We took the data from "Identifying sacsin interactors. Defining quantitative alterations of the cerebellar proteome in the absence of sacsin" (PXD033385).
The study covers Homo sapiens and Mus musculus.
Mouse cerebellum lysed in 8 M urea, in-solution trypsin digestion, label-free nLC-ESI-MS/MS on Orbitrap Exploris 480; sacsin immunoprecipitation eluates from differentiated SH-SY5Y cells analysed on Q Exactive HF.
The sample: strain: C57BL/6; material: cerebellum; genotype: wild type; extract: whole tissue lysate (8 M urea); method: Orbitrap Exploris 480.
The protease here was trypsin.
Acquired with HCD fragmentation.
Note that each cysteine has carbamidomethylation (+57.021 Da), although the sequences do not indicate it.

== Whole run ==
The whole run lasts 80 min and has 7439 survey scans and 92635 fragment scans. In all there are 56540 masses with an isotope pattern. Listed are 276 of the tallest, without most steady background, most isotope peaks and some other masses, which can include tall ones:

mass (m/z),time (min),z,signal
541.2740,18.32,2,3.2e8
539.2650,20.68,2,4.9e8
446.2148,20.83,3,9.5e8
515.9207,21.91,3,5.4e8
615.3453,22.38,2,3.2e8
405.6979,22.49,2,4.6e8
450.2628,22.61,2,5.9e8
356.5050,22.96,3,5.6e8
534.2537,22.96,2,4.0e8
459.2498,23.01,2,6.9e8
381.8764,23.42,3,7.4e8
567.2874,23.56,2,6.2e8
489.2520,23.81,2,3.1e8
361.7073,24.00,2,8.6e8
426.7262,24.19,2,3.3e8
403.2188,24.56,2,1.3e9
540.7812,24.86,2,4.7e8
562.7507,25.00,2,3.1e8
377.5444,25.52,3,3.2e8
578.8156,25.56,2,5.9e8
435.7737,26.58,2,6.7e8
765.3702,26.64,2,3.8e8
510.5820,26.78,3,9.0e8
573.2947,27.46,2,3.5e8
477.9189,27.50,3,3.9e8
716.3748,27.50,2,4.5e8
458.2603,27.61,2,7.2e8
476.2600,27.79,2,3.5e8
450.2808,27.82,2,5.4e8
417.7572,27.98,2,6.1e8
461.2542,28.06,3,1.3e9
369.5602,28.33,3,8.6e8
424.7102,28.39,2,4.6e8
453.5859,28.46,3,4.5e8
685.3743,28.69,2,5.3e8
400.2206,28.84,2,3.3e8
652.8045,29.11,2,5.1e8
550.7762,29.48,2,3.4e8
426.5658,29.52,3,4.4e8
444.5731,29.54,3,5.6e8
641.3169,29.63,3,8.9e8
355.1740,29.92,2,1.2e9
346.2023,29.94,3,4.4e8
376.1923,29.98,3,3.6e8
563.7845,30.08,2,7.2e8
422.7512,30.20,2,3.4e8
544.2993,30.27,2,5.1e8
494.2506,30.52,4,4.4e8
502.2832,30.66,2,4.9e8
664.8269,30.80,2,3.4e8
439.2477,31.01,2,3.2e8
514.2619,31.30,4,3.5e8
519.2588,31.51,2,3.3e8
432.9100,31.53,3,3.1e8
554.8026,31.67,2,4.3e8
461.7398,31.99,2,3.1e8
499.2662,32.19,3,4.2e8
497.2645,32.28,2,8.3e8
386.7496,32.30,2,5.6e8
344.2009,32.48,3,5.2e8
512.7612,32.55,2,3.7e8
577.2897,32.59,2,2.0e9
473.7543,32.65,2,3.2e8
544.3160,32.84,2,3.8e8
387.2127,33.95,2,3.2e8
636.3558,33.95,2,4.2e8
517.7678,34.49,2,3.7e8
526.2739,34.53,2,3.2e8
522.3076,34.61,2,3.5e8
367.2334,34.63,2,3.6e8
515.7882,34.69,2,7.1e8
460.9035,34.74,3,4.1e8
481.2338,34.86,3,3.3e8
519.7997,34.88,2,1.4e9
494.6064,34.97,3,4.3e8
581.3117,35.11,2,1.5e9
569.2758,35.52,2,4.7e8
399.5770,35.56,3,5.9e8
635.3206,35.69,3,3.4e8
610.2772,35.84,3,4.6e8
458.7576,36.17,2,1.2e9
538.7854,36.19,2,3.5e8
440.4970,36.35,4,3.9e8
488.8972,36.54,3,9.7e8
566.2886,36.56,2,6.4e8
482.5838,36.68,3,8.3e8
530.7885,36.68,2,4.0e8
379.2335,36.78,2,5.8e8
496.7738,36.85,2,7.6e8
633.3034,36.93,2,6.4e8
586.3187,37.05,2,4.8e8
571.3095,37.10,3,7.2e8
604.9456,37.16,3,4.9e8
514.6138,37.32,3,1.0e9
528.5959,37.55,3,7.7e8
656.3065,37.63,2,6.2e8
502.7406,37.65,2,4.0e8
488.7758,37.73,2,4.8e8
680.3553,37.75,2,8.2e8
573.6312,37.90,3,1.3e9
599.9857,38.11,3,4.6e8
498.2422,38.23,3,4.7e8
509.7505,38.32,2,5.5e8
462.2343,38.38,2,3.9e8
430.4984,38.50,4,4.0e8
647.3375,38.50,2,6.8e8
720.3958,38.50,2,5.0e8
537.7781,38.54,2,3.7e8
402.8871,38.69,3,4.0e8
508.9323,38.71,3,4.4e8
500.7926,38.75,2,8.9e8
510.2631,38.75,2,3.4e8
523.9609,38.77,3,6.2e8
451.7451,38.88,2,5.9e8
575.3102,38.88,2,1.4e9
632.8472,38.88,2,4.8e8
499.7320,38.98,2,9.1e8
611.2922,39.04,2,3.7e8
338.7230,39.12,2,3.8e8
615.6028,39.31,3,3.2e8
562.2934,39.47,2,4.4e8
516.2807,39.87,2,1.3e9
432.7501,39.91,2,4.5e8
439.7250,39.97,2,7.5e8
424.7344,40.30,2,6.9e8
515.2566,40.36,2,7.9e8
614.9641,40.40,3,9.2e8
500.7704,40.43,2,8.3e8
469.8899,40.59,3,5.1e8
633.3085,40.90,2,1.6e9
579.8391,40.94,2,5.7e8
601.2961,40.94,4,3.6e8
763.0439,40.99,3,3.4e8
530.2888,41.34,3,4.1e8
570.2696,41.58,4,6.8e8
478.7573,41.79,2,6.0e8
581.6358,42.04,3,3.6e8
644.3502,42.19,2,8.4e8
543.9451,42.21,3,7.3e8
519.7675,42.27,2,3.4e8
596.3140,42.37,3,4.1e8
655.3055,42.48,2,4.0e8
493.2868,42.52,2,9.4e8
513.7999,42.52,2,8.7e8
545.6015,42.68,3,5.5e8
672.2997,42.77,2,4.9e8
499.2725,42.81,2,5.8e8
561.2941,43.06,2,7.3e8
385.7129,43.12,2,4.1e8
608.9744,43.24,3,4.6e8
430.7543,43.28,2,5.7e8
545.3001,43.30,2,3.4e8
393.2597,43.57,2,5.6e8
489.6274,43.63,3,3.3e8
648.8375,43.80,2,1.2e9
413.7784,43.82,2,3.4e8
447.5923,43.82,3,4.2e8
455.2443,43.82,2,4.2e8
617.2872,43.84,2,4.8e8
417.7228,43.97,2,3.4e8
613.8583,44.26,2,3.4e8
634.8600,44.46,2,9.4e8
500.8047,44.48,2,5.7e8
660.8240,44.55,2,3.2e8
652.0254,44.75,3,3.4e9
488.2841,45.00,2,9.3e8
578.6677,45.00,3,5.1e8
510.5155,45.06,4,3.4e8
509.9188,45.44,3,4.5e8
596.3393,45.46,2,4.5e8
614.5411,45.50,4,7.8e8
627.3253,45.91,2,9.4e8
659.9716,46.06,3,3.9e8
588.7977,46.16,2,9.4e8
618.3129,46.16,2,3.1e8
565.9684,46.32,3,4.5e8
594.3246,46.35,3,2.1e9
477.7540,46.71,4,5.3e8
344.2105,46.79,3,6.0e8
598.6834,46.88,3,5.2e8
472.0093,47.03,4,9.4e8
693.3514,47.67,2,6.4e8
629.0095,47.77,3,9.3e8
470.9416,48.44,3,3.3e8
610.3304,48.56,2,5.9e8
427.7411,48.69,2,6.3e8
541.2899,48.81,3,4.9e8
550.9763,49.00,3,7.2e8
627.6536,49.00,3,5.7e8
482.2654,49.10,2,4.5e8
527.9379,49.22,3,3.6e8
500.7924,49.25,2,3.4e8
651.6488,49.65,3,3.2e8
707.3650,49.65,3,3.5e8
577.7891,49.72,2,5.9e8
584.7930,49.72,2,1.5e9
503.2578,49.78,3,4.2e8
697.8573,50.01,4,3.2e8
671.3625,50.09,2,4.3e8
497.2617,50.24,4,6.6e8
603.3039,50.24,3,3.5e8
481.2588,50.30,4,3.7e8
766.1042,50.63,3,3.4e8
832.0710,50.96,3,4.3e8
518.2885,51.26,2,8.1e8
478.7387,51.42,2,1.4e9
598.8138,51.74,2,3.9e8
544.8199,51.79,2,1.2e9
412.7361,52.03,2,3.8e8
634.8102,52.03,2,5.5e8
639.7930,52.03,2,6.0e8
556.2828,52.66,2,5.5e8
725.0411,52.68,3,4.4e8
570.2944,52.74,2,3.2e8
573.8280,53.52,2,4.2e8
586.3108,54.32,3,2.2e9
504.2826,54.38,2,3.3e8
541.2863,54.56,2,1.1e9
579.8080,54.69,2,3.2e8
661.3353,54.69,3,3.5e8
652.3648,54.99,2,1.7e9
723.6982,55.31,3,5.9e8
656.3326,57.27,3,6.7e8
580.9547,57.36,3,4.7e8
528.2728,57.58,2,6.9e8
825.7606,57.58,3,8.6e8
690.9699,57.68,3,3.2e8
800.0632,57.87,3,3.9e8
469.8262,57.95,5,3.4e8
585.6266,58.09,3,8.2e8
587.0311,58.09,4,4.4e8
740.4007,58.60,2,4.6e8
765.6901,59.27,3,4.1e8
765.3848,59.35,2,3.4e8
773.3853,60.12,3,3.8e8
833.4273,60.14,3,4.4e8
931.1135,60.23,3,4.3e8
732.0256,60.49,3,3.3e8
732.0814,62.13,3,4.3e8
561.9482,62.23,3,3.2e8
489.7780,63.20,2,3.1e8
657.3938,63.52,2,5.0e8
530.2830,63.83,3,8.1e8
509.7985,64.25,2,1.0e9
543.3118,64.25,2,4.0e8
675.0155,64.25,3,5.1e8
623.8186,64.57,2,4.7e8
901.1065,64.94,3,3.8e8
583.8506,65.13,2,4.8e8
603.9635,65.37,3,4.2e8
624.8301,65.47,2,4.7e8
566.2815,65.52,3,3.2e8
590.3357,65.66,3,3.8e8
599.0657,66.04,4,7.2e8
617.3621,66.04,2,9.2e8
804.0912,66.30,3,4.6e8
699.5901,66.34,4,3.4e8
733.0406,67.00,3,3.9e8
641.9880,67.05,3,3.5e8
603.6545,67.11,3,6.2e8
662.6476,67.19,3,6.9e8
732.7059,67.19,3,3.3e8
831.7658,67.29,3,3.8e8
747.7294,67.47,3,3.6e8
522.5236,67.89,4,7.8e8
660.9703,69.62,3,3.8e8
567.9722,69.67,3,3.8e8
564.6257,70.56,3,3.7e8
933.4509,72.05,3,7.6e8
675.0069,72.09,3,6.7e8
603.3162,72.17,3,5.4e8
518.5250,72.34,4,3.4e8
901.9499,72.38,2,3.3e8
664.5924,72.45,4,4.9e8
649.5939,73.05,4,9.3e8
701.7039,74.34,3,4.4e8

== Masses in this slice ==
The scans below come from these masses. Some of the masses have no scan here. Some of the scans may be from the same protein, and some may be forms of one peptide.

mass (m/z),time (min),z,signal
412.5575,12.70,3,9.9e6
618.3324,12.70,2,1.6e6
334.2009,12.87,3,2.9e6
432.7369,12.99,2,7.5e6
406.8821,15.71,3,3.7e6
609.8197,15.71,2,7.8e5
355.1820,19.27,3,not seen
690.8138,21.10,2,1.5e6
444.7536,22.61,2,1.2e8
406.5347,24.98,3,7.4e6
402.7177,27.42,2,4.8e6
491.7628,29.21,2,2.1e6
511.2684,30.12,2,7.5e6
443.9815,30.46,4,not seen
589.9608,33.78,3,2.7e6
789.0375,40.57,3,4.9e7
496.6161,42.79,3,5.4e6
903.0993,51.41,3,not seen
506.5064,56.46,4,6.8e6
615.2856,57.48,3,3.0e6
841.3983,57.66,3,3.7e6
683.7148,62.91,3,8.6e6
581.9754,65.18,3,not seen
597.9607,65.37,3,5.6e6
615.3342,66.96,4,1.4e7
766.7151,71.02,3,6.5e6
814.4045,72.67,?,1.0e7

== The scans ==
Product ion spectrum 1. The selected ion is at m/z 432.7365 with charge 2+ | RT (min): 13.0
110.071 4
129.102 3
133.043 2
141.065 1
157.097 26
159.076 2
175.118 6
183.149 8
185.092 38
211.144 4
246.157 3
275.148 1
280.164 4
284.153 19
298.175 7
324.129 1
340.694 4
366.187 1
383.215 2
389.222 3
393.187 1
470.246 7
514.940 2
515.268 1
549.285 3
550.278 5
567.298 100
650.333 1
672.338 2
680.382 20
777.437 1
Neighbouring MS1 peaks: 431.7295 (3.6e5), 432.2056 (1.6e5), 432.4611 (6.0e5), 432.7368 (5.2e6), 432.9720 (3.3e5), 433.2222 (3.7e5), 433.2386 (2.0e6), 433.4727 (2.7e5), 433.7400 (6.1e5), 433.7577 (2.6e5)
Labelled peaks:
imm H: 110.071
a2: 157.097
y1: 175.118
int. PL-CO: 183.149
b2: 185.092
int. PL: 211.144
y2: 246.157
y5-H2O^2: 275.148
b3-H2O: 280.164
y5^2: 284.153
b3: 298.175
y6^2: 340.694
y3-NH3: 366.187
y3: 383.215
y7^2: 389.222
int. PSHA: 393.187
y4: 470.246
y5-H2O: 549.285
y5-NH3: 550.278
y5: 567.298
b7-H2O: 672.338
y6: 680.382
y7: 777.437
Best hit: SPLPSHAR (firm)
Protein: Isoform 4 of Myelin basic protein (Mbp, P04370-4) (or a close relative)

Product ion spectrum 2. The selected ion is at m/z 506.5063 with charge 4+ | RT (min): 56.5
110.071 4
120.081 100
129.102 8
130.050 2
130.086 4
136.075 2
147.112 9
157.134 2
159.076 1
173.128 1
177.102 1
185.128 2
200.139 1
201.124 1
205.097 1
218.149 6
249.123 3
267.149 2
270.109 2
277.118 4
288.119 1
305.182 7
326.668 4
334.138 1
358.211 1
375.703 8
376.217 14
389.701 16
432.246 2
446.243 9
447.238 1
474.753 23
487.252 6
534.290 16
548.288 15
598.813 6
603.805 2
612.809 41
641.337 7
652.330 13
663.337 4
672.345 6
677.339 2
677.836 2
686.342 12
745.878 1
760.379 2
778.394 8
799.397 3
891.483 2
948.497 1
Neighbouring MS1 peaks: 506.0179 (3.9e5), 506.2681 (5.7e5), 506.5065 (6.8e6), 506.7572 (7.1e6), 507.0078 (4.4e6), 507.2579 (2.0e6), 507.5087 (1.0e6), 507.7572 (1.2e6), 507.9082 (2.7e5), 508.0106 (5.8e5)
Labelled peaks:
imm H: 110.071
imm F: 120.081
y1-H2O: 129.102
y1-NH3: 130.086
y1: 147.112
int. LA-CO: 157.134
int. AS: 159.076
int. GF-CO: 177.102
int. LA: 185.128
y2-H2O: 200.139
y2-NH3: 201.124
int. GF: 205.097
y2: 218.149
int. FE-CO: 249.123
int. EAS-H2O: 270.109
int. FE: 277.118
int. EAS: 288.119
y3: 305.182
y6^2: 326.668
int. GFE: 334.138
y4-H2O: 358.211
y4: 376.217
b7^2: 389.701
b8^2: 446.243
b9^2: 474.753
y5-H2O: 487.252
b10^2: 548.288
b11-H2O^2: 603.805
b11^2: 612.809
b6: 641.337
y6: 652.330
b12-H2O^2: 677.339
b12-NH3^2: 677.836
b12^2: 686.342
b7-H2O: 760.379
b7: 778.394
y7: 799.397
b8: 891.483
b9: 948.497
Best hit: GRQLADHLGFEFFEASAK (firm)
Protein: Ras-related protein Rab-3A (Rab3a, P63011)

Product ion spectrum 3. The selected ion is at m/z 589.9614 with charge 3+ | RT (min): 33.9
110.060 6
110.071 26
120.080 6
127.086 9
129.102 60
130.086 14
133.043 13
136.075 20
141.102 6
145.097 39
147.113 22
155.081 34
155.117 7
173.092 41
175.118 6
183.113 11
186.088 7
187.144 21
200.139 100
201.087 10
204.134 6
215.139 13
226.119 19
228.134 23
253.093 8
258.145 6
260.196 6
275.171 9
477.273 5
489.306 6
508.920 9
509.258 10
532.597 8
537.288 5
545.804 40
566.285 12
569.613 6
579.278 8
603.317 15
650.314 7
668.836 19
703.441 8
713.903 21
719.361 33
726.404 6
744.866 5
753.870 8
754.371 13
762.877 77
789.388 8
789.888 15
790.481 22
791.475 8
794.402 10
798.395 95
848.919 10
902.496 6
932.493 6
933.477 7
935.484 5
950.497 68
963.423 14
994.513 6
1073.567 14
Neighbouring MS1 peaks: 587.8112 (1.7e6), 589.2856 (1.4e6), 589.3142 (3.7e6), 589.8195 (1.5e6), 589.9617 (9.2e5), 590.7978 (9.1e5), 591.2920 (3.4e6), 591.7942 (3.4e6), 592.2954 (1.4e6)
Labelled peaks:
imm H: 110.071
imm F: 120.080
a2: 145.097
b2-H2O: 155.081
b2: 173.092
y1: 175.118
b3-H2O: 226.119
int. DH: 253.093
y8^2: 477.273
y13^3: 508.920
y13^3 isotope: 509.258
y14^3: 532.597
y9-NH3^2: 537.288
y9^2: 545.804
y15^3: 566.285
y10^2: 603.317
y11^2: 668.836
y12^2: 719.361
y6: 726.404
y13-H2O^2: 753.870
y13-H2O^2 isotope: 754.371
y13^2: 762.877
y14-H2O^2: 789.388
y14-NH3^2: 789.888
y14^2: 798.395
y15^2: 848.919
y9-NH3: 1073.567
Best hit: ATASTMDHARHGFLPR (firm)
Protein: Isoform 4 of Myelin basic protein (Mbp, P04370-4) (or a close relative)

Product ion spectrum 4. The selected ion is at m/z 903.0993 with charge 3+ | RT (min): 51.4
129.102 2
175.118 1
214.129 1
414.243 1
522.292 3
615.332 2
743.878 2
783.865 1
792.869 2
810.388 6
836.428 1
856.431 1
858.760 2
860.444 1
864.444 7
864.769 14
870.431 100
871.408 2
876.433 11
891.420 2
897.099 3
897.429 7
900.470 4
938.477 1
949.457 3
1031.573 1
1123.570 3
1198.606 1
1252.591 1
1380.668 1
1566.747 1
Labelled peaks:
y1: 175.118
b2: 214.129
b8^2: 414.243
b10-H3PO4^2: 522.292
b11-H3PO4^2: 615.332
b14-H3PO4^2: 743.878
y15^2: 783.865
b14^2: 792.869
y8: 810.388
b16-H3PO4^2: 836.428
p-H3PO4^3: 870.431
p-H2O^3: 897.099
p-NH3^3: 897.429
b17-H3PO4^2: 900.470
y9: 938.477
b17^2: 949.457
y11: 1123.570
y23-H3PO4^2: 1198.606
y12: 1252.591
y14: 1380.668
y15: 1566.747
Best hit: GRGLSLSRFS[Phospho]WGAEGQKPGFGYGGR (tentative) / GRGLS[Phospho]LSRFSWGAEGQKPGFGYGGR (speculative) / GRGLSLS[Phospho]RFSWGAEGQKPGFGYGGR (speculative)
Too few site-determining ions to place the modification firmly.
Protein: Isoform 4 of Myelin basic protein (Mbp, P04370-4) (or a close relative)

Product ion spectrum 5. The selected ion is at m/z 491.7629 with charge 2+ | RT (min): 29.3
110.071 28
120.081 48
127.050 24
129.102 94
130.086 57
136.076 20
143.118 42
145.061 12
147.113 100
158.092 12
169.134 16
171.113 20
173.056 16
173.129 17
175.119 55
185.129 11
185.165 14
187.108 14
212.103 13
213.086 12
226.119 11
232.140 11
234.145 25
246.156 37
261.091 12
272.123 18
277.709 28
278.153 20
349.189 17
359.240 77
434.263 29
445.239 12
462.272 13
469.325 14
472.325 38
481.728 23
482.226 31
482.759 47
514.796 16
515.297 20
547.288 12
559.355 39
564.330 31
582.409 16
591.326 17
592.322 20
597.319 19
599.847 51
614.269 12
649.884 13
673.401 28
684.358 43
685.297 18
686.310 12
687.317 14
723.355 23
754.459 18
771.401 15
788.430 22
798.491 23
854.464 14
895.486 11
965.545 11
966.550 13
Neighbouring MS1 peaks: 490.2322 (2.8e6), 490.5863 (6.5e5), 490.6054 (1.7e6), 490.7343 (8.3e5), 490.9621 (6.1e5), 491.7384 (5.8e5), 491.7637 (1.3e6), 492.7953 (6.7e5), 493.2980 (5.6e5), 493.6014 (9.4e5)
Labelled peaks:
y1-H2O: 129.102
y1-NH3: 130.086
imm Y: 136.076
y1: 147.113
a2: 158.092
y4: 434.263
p-H2O^2: 482.759
y6: 684.358
y8: 854.464
Best hit: QGLSYSSLK (firm)
Protein: Interleukin-1 receptor accessory protein (Il1rap, Q61730)

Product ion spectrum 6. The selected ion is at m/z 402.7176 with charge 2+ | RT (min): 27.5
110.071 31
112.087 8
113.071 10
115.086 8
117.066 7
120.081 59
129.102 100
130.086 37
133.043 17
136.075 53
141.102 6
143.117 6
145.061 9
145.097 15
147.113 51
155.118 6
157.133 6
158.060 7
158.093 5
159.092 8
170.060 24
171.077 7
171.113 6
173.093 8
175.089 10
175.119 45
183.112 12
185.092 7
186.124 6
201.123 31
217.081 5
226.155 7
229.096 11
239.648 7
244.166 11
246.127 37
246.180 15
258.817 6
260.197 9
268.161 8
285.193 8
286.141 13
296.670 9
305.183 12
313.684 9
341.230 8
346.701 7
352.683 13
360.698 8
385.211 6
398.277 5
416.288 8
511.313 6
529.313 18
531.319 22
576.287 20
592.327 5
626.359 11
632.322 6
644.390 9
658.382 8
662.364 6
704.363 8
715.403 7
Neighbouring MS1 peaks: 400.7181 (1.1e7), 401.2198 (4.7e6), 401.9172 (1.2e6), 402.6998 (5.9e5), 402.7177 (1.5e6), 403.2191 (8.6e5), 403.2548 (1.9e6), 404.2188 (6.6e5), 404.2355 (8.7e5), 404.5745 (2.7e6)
Labelled peaks:
y1-H2O: 129.102
y1-NH3: 130.086
a1: 133.043
y1: 147.113
a2: 246.127
y2: 246.180
int. LDG: 286.141
int. DGIV: 385.211
y4-H2O: 398.277
y4: 416.288
y5: 531.319
y6: 644.390
Best hit: CLDGIVK (firm)
Protein: Formin-binding protein 1 (Fnbp1, Q80TY0)

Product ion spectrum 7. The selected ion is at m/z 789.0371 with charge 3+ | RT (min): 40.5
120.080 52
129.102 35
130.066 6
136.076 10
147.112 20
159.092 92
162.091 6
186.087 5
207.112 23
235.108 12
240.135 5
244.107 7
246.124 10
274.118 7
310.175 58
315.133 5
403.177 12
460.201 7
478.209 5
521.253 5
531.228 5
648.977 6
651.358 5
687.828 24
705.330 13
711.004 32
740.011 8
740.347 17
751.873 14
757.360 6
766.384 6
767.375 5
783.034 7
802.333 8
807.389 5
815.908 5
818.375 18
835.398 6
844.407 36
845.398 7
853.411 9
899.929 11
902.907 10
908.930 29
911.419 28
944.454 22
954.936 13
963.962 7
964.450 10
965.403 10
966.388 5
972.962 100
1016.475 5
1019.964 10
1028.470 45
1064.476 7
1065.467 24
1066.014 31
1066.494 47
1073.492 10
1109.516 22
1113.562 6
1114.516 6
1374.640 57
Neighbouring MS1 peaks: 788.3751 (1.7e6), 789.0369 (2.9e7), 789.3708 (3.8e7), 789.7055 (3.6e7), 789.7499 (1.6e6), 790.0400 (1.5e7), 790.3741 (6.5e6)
Labelled peaks:
imm F: 120.080
y1-H2O: 129.102
imm Y: 136.076
y1: 147.112
imm W: 159.092
int. GQ: 186.087
a2: 207.112
b2: 235.108
int. WG: 244.107
int. SW-CO: 246.124
int. SW: 274.118
y2: 310.175
b3-H2O: 403.177
b4-H2O: 460.201
b4: 478.209
b5-H2O: 531.228
y19^3: 648.977
y13^2: 687.828
y20^3: 711.004
y21^3: 740.011
y21^3 isotope: 740.347
y14^2: 751.873
p-H2O^3: 783.034
y15-NH3^2: 807.389
y15^2: 815.908
y8-H2O: 835.398
y16^2: 844.407
y8: 853.411
y17-H2O^2: 899.929
y17^2: 908.930
y18^2: 944.454
y19-H2O^2: 963.962
y19-NH3^2: 964.450
y19^2: 972.962
y9: 1016.475
b20-NH3^2: 1019.964
b20^2: 1028.470
y20^2: 1066.014
y10: 1073.492
y21^2: 1109.516
y13: 1374.640
Best hit: FSWGAEGQKPGFGYGGRASDYK (firm)
Protein: Isoform 4 of Myelin basic protein (Mbp, P04370-4) (or a close relative)

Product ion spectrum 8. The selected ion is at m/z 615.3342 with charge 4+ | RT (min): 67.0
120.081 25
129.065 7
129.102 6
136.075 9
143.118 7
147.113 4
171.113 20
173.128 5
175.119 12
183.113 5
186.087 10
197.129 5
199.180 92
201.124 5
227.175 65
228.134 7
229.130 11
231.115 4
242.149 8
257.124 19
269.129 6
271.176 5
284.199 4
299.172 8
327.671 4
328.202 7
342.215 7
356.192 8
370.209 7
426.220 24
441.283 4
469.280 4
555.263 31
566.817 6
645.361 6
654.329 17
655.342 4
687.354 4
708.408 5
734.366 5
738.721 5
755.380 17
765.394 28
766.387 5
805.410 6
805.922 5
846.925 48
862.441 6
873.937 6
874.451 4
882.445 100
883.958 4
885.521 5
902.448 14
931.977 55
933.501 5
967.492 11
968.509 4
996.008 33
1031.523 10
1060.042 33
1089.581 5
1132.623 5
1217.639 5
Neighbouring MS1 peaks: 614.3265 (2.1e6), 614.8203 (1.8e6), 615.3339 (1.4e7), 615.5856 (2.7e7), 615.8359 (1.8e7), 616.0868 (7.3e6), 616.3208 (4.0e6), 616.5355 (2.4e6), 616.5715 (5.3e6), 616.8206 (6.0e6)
Labelled peaks:
imm F: 120.081
int. GA: 129.065
imm Y: 136.075
int. LG-CO: 143.118
int. LG: 171.113
int. TV-CO: 173.128
y1: 175.119
int. TV-H2O: 183.113
int. GAG: 186.087
a2: 199.180
int. TV: 201.124
b2: 227.175
int. GAV: 228.134
int. LGA: 242.149
int. GAGA: 257.124
y5-H2O^2: 269.129
int. LLG: 284.199
int. LGAG: 299.172
y6^2: 327.671
y4: 426.220
y5: 555.263
y6: 654.329
y12^2: 687.354
y7: 755.380
y14^2: 765.394
y15^2: 846.925
y16-NH3^2: 873.937
y16^2: 882.445
y8: 902.448
y17^2: 931.977
y18^2: 967.492
y19^2: 996.008
y20^2: 1031.523
y21^2: 1060.042
Best hit: LLLGAGAVAYGVRESVFTVEGGHR (firm)
Protein: Prohibitin-2 (Phb2, O35129)

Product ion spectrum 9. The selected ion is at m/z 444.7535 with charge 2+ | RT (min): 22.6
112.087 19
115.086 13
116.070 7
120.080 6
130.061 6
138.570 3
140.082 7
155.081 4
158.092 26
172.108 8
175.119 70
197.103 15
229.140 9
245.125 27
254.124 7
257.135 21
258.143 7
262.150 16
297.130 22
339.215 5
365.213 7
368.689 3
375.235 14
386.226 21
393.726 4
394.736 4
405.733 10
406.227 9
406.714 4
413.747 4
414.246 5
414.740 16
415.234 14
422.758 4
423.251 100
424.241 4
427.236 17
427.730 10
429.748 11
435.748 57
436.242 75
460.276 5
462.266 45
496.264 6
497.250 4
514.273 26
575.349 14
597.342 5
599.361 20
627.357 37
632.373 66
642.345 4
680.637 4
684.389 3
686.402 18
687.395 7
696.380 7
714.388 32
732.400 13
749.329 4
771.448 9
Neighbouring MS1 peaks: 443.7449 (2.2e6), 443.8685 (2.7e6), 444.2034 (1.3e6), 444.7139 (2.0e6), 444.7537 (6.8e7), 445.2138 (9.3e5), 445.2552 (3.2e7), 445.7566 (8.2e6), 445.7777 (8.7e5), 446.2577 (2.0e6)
Labelled peaks:
imm R-NH3: 112.087
y1-NH3: 158.092
y1: 175.119
a2: 229.140
y2-NH3: 245.125
b2: 257.135
int. GLS: 258.143
y2: 262.150
b3-NH3: 297.130
y3: 375.235
y7-NH3^2: 386.226
y7^2: 394.736
int. RGLS: 414.246
b4: 427.236
p-H2O^2: 435.748
p-NH3^2: 436.242
y4: 462.266
b5-H2O: 496.264
b5-NH3: 497.250
b5: 514.273
y5: 575.349
a6: 599.361
b6: 627.357
y6: 632.373
b7-H2O: 696.380
b7: 714.388
y7-NH3: 771.448
Best hit: [Carbamyl]-GRGLSLSR (good)
Protein: Isoform 4 of Myelin basic protein (Mbp, P04370-4) (or a close relative)

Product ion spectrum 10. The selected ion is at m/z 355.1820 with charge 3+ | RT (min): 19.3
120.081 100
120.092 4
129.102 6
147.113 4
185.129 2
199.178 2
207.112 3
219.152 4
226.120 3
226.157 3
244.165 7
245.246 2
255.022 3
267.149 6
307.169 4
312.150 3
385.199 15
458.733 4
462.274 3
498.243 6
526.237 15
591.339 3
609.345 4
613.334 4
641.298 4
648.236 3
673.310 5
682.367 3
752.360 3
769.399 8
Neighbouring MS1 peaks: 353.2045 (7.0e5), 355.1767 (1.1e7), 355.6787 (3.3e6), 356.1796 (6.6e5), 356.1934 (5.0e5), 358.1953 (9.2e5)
Labelled peaks:
imm F: 120.081
y1-H2O: 129.102
y1: 147.113
int. GAP: 226.120
y2: 244.165
a2: 267.149
y8^2: 385.199
y9^2: 458.733
y7: 682.367
y8-NH3: 752.360
y8: 769.399
Best hit: FFSGD[Dehydrated]RGAPK (fair) / FFS[Dehydrated]GDRGAPK (speculative)
Too few site-determining ions to place the modification firmly.
Protein: Isoform 4 of Myelin basic protein (Mbp, P04370-4) (or a close relative)

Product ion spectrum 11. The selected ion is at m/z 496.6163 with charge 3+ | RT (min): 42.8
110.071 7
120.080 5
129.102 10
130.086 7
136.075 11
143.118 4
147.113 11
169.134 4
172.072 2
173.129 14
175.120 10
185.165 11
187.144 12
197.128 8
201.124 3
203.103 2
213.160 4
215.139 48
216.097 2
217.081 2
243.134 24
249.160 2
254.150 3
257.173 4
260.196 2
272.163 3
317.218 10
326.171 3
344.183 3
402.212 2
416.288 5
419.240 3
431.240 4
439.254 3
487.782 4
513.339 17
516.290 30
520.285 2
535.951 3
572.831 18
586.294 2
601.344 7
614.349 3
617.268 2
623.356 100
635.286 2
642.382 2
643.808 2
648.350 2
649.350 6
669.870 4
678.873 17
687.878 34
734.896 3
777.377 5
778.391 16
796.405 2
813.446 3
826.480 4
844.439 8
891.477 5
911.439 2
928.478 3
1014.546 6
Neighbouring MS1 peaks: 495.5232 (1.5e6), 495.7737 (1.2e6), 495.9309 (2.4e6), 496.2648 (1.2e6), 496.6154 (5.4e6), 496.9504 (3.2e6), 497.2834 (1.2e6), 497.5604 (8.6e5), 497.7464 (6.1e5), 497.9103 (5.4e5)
Labelled peaks:
imm F: 120.080
y1: 175.120
a2: 215.139
b2: 243.134
int. TLG-H2O: 254.150
int. TLG: 272.163
b3-H2O: 326.171
b3: 344.183
y3-NH3: 402.212
y3: 419.240
y7^2: 431.240
b4-H2O: 439.254
y8^2: 487.782
y9^2: 516.290
y4: 520.285
y10^2: 572.831
y11-H2O^2: 614.349
y11^2: 623.356
b12-H2O^2: 648.350
y12-H2O^2: 678.873
y12^2: 687.878
y7-NH3: 844.439
y9-NH3: 1014.546
Best hit: LETLGIGQRTPFR (firm)
Protein: Methionine adenosyltransferase 2 subunit beta (Mat2b, Q99LB6)

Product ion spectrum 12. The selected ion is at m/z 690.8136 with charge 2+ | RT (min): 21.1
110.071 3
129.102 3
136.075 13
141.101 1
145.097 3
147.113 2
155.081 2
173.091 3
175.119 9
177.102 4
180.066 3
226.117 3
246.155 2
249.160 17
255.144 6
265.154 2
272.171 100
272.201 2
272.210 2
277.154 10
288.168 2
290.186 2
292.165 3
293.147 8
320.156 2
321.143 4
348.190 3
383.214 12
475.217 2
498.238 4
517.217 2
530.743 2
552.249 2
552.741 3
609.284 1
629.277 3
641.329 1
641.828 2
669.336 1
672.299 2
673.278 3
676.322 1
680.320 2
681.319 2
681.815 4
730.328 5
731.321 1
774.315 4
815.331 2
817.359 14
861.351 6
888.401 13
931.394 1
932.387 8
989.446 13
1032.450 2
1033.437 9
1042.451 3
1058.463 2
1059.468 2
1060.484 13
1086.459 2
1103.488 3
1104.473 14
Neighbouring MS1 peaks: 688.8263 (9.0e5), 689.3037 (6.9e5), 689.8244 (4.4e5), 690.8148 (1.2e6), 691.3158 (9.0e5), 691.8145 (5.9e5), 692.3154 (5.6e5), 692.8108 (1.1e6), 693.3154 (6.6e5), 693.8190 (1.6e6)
Labelled peaks:
imm H: 110.071
imm Y: 136.075
y1: 175.119
y2: 246.155
a2: 249.160
b2: 277.154
b3: 348.190
y3: 383.214
y4: 498.238
y9^2: 517.217
y10^2: 552.741
y11^2: 609.284
p-H2O^2: 681.815
y6: 774.315
y7: 861.351
y8: 932.387
y9: 1033.437
y10-H2O: 1086.459
y10: 1104.473
Best hit: YLATAST[Formyl]M[Oxidation]DHAR (fair) / YLATAS[Formyl]TM[Oxidation]DHAR (speculative)
Too few site-determining ions to place the modification firmly.
Protein: Isoform 4 of Myelin basic protein (Mbp, P04370-4) (or a close relative)

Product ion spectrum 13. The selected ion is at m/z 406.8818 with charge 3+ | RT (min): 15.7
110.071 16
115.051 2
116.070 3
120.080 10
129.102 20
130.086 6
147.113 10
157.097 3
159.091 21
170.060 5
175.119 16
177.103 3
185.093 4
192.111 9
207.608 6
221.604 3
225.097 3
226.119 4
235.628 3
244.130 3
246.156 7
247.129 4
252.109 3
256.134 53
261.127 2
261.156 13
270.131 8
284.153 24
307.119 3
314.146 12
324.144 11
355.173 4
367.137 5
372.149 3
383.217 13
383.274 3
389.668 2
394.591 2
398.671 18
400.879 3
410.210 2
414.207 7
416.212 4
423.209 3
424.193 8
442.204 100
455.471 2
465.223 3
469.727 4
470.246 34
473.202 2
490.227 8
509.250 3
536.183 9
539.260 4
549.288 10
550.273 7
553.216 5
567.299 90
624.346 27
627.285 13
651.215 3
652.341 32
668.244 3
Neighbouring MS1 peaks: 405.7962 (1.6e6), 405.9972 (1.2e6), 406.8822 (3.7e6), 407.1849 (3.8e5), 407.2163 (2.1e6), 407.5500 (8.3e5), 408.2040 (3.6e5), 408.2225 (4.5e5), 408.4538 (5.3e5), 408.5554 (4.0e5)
Compared with scan 1, the neutral mass is about 354.17 Da heavier. The peaks in common include that scan's y1, y2, y3, y4, y5 and y5^2. Moved by the same mass: scan 1's b2 to 539.260 (b5 here), b3 to 652.341 (b6 here).
Labelled peaks:
imm H: 110.071
int. SP-CO: 157.097
y1: 175.119
int. SP: 185.093
y3^2: 192.111
b4^2: 221.604
int. SH: 225.097
y4^2: 235.628
y2: 246.156
b5-H2O^2: 261.127
b5^2: 270.131
y5^2: 284.153
b3: 355.173
y3: 383.217
p-H2O^3: 400.879
a4: 414.207
b4-H2O: 424.193
b4: 442.204
y4: 470.246
b5: 539.260
y5-H2O: 549.288
y5-NH3: 550.273
y5: 567.299
a6: 624.346
b6: 652.341
Best hit: [Gln->pyro-Glu]-QSRSPLPSHAR (firm)
Protein: Isoform 4 of Myelin basic protein (Mbp, P04370-4)

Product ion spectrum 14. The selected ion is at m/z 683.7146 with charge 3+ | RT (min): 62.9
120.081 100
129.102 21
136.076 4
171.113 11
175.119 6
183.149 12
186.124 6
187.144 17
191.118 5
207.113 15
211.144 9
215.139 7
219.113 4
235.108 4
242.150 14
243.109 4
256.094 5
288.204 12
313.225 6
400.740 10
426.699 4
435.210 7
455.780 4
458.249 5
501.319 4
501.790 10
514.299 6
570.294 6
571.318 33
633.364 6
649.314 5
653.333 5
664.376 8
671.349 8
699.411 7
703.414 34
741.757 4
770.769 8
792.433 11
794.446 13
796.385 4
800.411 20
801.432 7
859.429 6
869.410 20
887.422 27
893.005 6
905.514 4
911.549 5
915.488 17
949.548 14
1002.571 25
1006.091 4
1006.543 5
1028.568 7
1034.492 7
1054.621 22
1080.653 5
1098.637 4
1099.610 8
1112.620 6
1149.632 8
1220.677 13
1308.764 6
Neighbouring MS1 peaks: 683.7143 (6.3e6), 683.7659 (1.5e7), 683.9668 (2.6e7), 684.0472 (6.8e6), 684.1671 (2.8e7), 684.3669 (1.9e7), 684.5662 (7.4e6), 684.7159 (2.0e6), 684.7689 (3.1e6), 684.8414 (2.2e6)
Labelled peaks:
imm F: 120.081
y1-H2O: 129.102
imm Y: 136.076
b2: 171.113
b3: 242.150
y8^2: 501.790
y5: 664.376
y6: 792.433
y7: 905.514
y8: 1002.571
y9: 1149.632
y10: 1220.677
Best hit: LGAVFNQVAFPLQYTPRK (firm)
Protein: Splicing factor 3B subunit 3 (Sf3b3, Q921M3)
Probable second peptide in the scan: NVREATESFASDPILYRPVAVALDTKGPEIR (5+, m/z 683.77): y1 175.119, y2 288.204, y4 514.299, b5 570.294, y5 571.318, b6 671.349, y6 699.411, b8 887.422, y8 915.488, y9 1028.568, b9 1034.492, y10 1099.610

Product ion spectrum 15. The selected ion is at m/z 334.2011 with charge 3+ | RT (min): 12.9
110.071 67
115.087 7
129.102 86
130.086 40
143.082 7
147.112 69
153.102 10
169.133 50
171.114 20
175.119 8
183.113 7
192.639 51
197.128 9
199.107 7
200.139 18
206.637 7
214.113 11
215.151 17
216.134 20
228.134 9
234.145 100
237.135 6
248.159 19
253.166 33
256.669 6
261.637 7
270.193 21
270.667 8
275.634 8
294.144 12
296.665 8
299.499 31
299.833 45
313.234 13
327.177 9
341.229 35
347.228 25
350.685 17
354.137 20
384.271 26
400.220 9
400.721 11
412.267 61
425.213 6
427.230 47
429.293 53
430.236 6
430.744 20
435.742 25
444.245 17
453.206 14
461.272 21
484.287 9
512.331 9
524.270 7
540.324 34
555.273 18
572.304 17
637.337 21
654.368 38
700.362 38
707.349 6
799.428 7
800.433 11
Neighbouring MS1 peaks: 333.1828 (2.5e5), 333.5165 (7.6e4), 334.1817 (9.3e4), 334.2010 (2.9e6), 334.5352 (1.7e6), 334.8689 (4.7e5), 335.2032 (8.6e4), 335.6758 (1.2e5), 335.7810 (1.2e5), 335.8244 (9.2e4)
Labelled peaks:
int. AA-CO: 115.087
y1-H2O: 129.102
y1-NH3: 130.086
int. AA: 143.082
y1: 147.112
int. NI-CO: 200.139
b4^2: 206.637
y2-H2O: 216.134
int. NI: 228.134
y2: 234.145
b2-NH3: 253.166
b2: 270.193
b5^2: 270.667
a3: 313.234
b3: 341.229
y3: 347.228
a4: 384.271
b4: 412.267
int. AQNI: 427.230
y8-NH3^2: 435.742
y4-NH3: 444.245
y4: 461.272
a5: 512.331
b5: 540.324
y5-NH3: 572.304
b6-NH3: 637.337
b6: 654.368
Best hit: IRAAQNISK (firm)
Protein: Prohibitin-2 (Phb2, O35129)

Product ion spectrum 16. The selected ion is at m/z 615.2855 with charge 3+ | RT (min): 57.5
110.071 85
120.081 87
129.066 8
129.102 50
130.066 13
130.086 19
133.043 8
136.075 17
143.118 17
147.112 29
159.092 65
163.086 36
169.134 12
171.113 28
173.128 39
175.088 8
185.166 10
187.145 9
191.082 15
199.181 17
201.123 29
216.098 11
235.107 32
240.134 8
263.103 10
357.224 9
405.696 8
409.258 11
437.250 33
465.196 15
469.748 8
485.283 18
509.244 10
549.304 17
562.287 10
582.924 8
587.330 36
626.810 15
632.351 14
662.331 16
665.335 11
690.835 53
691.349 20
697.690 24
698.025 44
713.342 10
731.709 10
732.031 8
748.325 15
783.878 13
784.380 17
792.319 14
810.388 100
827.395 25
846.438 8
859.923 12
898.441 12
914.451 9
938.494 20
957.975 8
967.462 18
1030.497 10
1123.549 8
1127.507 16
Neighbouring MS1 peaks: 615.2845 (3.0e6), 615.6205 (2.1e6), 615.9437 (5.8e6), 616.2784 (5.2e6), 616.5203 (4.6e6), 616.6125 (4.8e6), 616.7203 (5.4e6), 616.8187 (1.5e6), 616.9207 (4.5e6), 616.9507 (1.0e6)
Labelled peaks:
imm F: 120.081
imm Y: 136.075
imm W: 159.092
a1: 163.086
b1: 191.082
y8^2: 405.696
y9^2: 469.748
y5: 509.244
y11^2: 562.287
y12^2: 626.810
y13^2: 662.331
y14^2: 690.835
y7: 713.342
y15^2: 783.878
y15^2 isotope: 784.380
y8: 810.388
y16^2: 827.395
y9: 938.494
y11: 1123.549
Best hit: [Carbamyl]-FSWGAEGQKPGFGYGGR (fair)
Protein: Isoform 4 of Myelin basic protein (Mbp, P04370-4) (or a close relative), if the peptide is right

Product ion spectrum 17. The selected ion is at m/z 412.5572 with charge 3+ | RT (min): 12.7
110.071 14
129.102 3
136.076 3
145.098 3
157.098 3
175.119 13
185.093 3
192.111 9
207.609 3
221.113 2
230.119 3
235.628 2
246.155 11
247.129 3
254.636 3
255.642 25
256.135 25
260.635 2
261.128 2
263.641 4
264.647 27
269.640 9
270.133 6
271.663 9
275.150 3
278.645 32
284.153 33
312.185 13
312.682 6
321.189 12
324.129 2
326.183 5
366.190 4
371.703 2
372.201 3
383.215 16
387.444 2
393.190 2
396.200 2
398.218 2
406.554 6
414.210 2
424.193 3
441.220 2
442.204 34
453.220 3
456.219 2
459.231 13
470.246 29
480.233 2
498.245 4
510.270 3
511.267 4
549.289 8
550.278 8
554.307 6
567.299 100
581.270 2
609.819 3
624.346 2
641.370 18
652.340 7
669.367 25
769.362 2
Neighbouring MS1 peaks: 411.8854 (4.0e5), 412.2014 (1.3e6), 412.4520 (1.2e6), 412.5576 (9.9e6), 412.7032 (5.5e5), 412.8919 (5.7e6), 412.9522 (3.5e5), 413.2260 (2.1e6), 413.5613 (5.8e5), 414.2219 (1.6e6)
Relative to scan 13, this peptide measures about 17.03 Da heavier. Recurring here: that scan's y1, y2, y3, y3^2, y4, y4^2, y5 and y5^2. Moved by the same mass, divided by the ion's charge: scan 13's b3 to 372.201, b4 to 459.231, b4^2 to 230.119, b5^2 to 278.645, b6 to 669.367.
Labelled peaks:
imm H: 110.071
int. SP-CO: 157.098
y1: 175.119
int. SP: 185.093
y3^2: 192.111
b4-H2O^2: 221.113
b4^2: 230.119
y4^2: 235.628
y2: 246.155
b5-H2O^2: 269.640
b5-NH3^2: 270.133
y5-H2O^2: 275.150
b5^2: 278.645
y5^2: 284.153
b6-H2O^2: 326.183
y3-NH3: 366.190
b3: 372.201
y3: 383.215
int. PSHA: 393.190
p-H2O^3: 406.554
b4-H2O: 441.220
b4-NH3: 442.204
y4-NH3: 453.220
b4: 459.231
y4: 470.246
y5-H2O: 549.289
y5-NH3: 550.278
y10^2: 554.307
y5: 567.299
a6: 641.370
b6-NH3: 652.340
b6: 669.367
Best hit: QSRSPLPSHAR (firm)
Protein: Isoform 4 of Myelin basic protein (Mbp, P04370-4)

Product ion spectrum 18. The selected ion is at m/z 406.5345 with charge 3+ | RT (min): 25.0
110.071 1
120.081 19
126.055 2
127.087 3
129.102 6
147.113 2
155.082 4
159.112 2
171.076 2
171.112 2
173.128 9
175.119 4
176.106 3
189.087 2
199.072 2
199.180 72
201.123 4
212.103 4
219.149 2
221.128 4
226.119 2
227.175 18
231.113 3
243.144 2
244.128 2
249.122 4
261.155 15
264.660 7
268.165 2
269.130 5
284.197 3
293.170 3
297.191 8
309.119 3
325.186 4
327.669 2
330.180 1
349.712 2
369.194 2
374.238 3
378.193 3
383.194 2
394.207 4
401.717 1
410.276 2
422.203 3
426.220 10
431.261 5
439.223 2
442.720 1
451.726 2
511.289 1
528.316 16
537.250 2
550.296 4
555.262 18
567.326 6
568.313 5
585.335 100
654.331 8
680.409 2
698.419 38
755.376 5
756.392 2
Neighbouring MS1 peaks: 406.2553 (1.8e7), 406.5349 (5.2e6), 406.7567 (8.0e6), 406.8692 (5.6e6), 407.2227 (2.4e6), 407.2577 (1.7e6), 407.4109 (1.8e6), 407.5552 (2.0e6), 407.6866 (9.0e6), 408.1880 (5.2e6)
Relative to scan 8, this peptide measures about 1240.73 Da lighter. Shared peaks include that scan's y1, y4, y5, y6, y6^2 and y7.
Labelled peaks:
imm H: 110.071
imm F: 120.081
y1: 175.119
a2: 189.087
b2-H2O: 199.072
y5-H2O^2: 269.130
y6^2: 327.669
y7^2: 378.193
y4: 426.220
y8-H2O^2: 442.720
y8^2: 451.726
y5-H2O: 537.250
y5: 555.262
y6: 654.331
y7: 755.376
Best hit: ESVFTVEGGHR (firm)
Protein: Prohibitin-2 (Phb2, O35129)
Probable second peptide in the scan: ILGPGLNK (2+, m/z 406.25): y1 147.113, b2 227.175, y2 261.155, b3 284.197, y3 374.238, y4 431.261, y5 528.316, y6 585.335, y7 698.419

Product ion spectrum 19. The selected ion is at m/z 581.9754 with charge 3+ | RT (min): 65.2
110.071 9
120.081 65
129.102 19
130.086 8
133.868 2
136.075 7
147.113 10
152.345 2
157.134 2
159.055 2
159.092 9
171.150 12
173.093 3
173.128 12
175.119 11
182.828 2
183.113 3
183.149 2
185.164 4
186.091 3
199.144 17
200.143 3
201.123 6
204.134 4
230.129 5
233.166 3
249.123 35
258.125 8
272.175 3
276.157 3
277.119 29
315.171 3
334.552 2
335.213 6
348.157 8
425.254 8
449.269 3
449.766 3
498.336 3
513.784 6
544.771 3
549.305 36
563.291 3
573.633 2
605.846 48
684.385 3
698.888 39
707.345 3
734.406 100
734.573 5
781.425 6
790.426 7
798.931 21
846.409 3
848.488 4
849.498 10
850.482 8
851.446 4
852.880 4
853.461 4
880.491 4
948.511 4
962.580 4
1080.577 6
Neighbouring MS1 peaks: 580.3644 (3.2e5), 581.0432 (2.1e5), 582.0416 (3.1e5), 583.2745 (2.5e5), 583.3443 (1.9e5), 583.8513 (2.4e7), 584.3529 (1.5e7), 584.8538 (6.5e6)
Labelled peaks:
imm F: 120.081
imm W: 159.092
y1: 175.119
int. AW-CO: 230.129
a2: 249.123
int. AW: 258.125
b2: 277.119
y6^2: 335.213
b3: 348.157
y8^2: 449.269
y8^2 isotope: 449.766
y9^2: 513.784
y10^2: 549.305
y11^2: 605.846
y12^2: 698.888
y13^2: 734.406
y7-NH3: 781.425
y14-NH3^2: 790.426
y14^2: 798.931
y8-NH3: 880.491
y10-NH3: 1080.577
Best hit: FEAWLAEVEGRLPAR (firm)
Protein: Formin-binding protein 1 (Fnbp1, Q80TY0)

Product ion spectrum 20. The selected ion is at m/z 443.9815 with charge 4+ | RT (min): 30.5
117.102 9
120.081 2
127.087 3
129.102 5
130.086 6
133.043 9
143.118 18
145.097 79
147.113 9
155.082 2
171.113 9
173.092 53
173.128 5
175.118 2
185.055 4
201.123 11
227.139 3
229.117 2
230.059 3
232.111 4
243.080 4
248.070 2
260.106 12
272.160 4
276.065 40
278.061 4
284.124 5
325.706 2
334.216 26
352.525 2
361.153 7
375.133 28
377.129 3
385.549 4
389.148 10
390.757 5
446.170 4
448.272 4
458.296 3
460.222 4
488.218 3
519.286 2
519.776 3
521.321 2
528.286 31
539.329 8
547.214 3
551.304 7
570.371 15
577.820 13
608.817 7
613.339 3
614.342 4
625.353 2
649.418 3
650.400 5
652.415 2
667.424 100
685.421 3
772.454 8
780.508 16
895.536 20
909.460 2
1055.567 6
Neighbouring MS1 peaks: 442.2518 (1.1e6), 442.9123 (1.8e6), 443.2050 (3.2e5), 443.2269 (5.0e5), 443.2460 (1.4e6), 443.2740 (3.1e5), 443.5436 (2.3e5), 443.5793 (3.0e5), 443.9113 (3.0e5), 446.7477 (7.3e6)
Labelled peaks: no assignments
Best hit: not identified
A peptide near this m/z would explain some peaks: TAVCDIPPRGLK (3+, m/z 442.91): y1 147.113, b2 173.092, b3 272.160, b5 547.214, y5 570.371, y6 667.424, y7 780.508, y8 895.536, y9 1055.567

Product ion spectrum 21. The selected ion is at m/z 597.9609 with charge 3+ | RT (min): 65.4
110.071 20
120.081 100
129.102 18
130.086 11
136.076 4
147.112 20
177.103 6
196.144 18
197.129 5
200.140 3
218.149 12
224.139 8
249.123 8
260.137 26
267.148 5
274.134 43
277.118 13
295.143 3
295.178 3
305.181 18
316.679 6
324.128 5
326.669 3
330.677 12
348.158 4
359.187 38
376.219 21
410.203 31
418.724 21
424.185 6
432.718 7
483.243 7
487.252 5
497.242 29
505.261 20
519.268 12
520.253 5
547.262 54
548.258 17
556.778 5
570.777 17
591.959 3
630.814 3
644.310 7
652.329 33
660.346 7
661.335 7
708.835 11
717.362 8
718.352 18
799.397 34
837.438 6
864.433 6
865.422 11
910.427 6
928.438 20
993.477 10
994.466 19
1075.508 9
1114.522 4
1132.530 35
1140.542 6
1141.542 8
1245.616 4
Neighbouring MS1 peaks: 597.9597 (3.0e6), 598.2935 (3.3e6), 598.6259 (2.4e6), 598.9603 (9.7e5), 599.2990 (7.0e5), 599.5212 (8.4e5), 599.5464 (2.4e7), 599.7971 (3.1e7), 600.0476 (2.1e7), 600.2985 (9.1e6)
Relative to scan 2, the neutral mass is about 231.14 Da lighter. Shared peaks include scan 2's y1, y2, y3, y4, y6, y6^2 and y7. Shifted by that mass, divided by the ion's charge: that scan's b6 to 410.203 (b4 here), b7 to 547.262 (b5 here), b7^2 to 274.134 (b5^2 here), b8 to 660.346 (b6 here), b8^2 to 330.677 (b6^2 here).
Labelled peaks:
imm H: 110.071
imm F: 120.081
y1-H2O: 129.102
y1-NH3: 130.086
y1: 147.112
y2-H2O: 200.140
y2: 218.149
b2-H2O: 224.139
int. FE-CO: 249.123
int. FF-CO: 267.148
b5^2: 274.134
int. FE: 277.118
int. FF: 295.143
b3-H2O: 295.178
y3: 305.181
y6^2: 326.669
b6^2: 330.677
int. FEA: 348.158
b7^2: 359.187
y4: 376.219
b4: 410.203
int. FEF: 424.185
b8^2: 432.718
y5-H2O: 487.252
b9^2: 497.242
y5: 505.261
a5: 519.268
b5: 547.262
b10^2: 570.777
p-H2O^3: 591.959
b11^2: 644.310
y6: 652.329
b6: 660.346
b12^2: 708.835
b7: 717.362
y7: 799.397
b8: 864.433
y8-H2O: 910.427
y8: 928.438
b9: 993.477
y9: 1075.508
y10-H2O: 1114.522
y10: 1132.530
b10: 1140.542
b10 isotope: 1141.542
y11: 1245.616
Best hit: QLAD[Dehydrated]HLGFEFFEASAK (fair)
Protein: Ras-related protein Rab-3A (Rab3a, P63011), if the peptide is right

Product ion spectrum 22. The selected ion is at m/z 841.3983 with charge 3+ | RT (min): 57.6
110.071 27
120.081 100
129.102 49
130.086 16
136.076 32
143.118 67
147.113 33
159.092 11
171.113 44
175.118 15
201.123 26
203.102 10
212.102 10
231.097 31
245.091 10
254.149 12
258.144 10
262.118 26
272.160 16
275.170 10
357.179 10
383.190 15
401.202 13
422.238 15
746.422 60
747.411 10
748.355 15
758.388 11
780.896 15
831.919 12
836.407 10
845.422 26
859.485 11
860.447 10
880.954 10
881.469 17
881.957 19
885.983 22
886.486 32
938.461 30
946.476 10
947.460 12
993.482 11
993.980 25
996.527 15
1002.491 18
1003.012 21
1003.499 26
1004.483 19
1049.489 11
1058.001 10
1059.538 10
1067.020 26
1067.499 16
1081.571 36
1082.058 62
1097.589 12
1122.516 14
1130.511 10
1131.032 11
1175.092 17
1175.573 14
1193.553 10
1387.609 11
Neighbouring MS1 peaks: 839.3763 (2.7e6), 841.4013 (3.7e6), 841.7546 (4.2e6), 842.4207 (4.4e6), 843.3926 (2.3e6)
Labelled peaks:
imm H: 110.071
imm F: 120.081
y1-H2O: 129.102
y1-NH3: 130.086
imm Y: 136.076
y1: 147.113
imm W: 159.092
int. PN: 212.102
b2-NH3: 245.091
y2-NH3: 258.144
b2: 262.118
y2: 275.170
y3: 422.238
y6: 746.422
y12^2: 780.896
y13-H2O^2: 836.407
y13^2: 845.422
y14^2: 938.461
y15-H2O^2: 993.482
y15-NH3^2: 993.980
y15^2: 1002.491
y16-H2O^2: 1058.001
y16^2: 1067.020
y17-NH3^2: 1122.516
y17^2: 1131.032
Best hit: FNQEQWEYYHTHIPNIFQK (firm)
Protein: Formin-binding protein 1 (Fnbp1, Q80TY0)

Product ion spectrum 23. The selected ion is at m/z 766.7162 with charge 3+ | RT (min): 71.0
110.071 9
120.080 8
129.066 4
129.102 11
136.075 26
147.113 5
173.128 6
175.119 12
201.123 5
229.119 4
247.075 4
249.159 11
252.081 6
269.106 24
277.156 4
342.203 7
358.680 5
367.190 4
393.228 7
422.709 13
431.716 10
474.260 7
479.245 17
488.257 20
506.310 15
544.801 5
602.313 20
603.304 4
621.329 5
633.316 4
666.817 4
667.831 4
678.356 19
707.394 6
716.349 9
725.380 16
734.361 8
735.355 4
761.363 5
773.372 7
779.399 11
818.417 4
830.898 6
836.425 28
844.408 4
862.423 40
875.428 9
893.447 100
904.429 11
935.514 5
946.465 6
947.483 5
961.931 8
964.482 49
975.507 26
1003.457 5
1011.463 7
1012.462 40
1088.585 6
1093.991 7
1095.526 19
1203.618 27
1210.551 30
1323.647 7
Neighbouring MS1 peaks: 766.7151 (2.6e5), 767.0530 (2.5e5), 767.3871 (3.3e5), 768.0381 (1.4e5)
Labelled peaks:
imm H: 110.071
imm F: 120.080
int. AG: 129.066
y1: 175.119
int. LD-CO: 201.123
int. LD: 229.119
int. DM: 247.075
b2: 269.106
int. LLD: 342.203
b7-H2O^2: 358.680
y3: 393.228
b8-H2O^2: 422.709
b8^2: 431.716
b4: 479.245
b9^2: 488.257
y4: 506.310
b10^2: 544.801
b11^2: 602.313
y5: 621.329
b6: 633.316
b12^2: 667.831
y6: 678.356
b7-H2O: 716.349
b7: 734.361
y7: 779.399
y8-H2O: 818.417
b17-NH3^2: 830.898
y8: 836.425
b8-H2O: 844.408
b8: 862.423
y9-H2O: 875.428
y9: 893.447
y10-H2O: 946.465
y10: 964.482
b9: 975.507
b10: 1088.585
y11: 1095.526
b11: 1203.618
y12: 1210.551
y13: 1323.647
Best hit: MHPLPGTQLLDMAGGTGDIAFR (firm)
Protein: 2-methoxy-6-polyprenyl-1,4-benzoquinol methylase, mitochondrial (Coq5, Q9CXI0)

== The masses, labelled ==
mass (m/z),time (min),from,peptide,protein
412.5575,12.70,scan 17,QSRSPLPSHAR,Mbp
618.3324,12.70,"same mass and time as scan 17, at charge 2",QSRSPLPSHAR,Mbp
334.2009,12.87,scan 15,IRAAQNISK,Phb2
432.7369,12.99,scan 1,SPLPSHAR,Mbp (or a close relative)
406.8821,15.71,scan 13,[Gln->pyro-Glu]-QSRSPLPSHAR,Mbp
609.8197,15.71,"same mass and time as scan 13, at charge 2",[Gln->pyro-Glu]-QSRSPLPSHAR,Mbp
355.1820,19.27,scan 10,FFSGD[Dehydrated]RGAPK (site uncertain),Mbp (or a close relative)
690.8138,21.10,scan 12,YLATAST[Formyl]M[Oxidation]DHAR (site uncertain),Mbp (or a close relative)
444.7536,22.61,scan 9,[Carbamyl]-GRGLSLSR,Mbp (or a close relative)
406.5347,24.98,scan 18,ESVFTVEGGHR,Phb2
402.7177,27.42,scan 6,CLDGIVK,Fnbp1
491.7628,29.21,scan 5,QGLSYSSLK,Il1rap
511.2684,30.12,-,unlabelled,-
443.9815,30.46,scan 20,unlabelled,-
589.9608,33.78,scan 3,ATASTMDHARHGFLPR,Mbp (or a close relative)
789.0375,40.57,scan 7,FSWGAEGQKPGFGYGGRASDYK,Mbp (or a close relative)
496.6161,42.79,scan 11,LETLGIGQRTPFR,Mat2b
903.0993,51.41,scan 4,GRGLSLSRFS[Phospho]WGAEGQKPGFGYGGR (site uncertain),Mbp (or a close relative)
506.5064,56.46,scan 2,GRQLADHLGFEFFEASAK,Rab3a
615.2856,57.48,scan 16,[Carbamyl]-FSWGAEGQKPGFGYGGR (uncertain),"Mbp (or a close relative), if the peptide is right"
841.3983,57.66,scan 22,FNQEQWEYYHTHIPNIFQK,Fnbp1
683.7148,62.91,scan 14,LGAVFNQVAFPLQYTPRK,Sf3b3
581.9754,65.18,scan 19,FEAWLAEVEGRLPAR,Fnbp1
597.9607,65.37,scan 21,QLAD[Dehydrated]HLGFEFFEASAK (uncertain),"Rab3a, if the peptide is right"
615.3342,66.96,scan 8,LLLGAGAVAYGVRESVFTVEGGHR,Phb2
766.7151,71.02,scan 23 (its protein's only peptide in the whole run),MHPLPGTQLLDMAGGTGDIAFR,Coq5 (rests on one peptide)
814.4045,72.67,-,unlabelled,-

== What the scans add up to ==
- Scans 1, 3, 4, 7, 9, 10, 12, 13 and 17: 8 peptides of Isoform 4 of Myelin basic protein (Mbp, P04370-4). These scans cover residues 13-30, 43-52, 63-73 and 130-159 of its 195 residues. 7 of the peptides could also come from a close relative. Scan 16 may belong here too.
- Scans 6, 19 and 22: 3 peptides of Formin-binding protein 1 (Fnbp1, Q80TY0). These scans cover residues 197-215, 248-254 and 474-488 of its 616 residues.
- Scans 8, 15 and 18: 3 peptides of Prohibitin-2 (Phb2, O35129). These scans cover residues 25-48 and 254-262 of its 299 residues.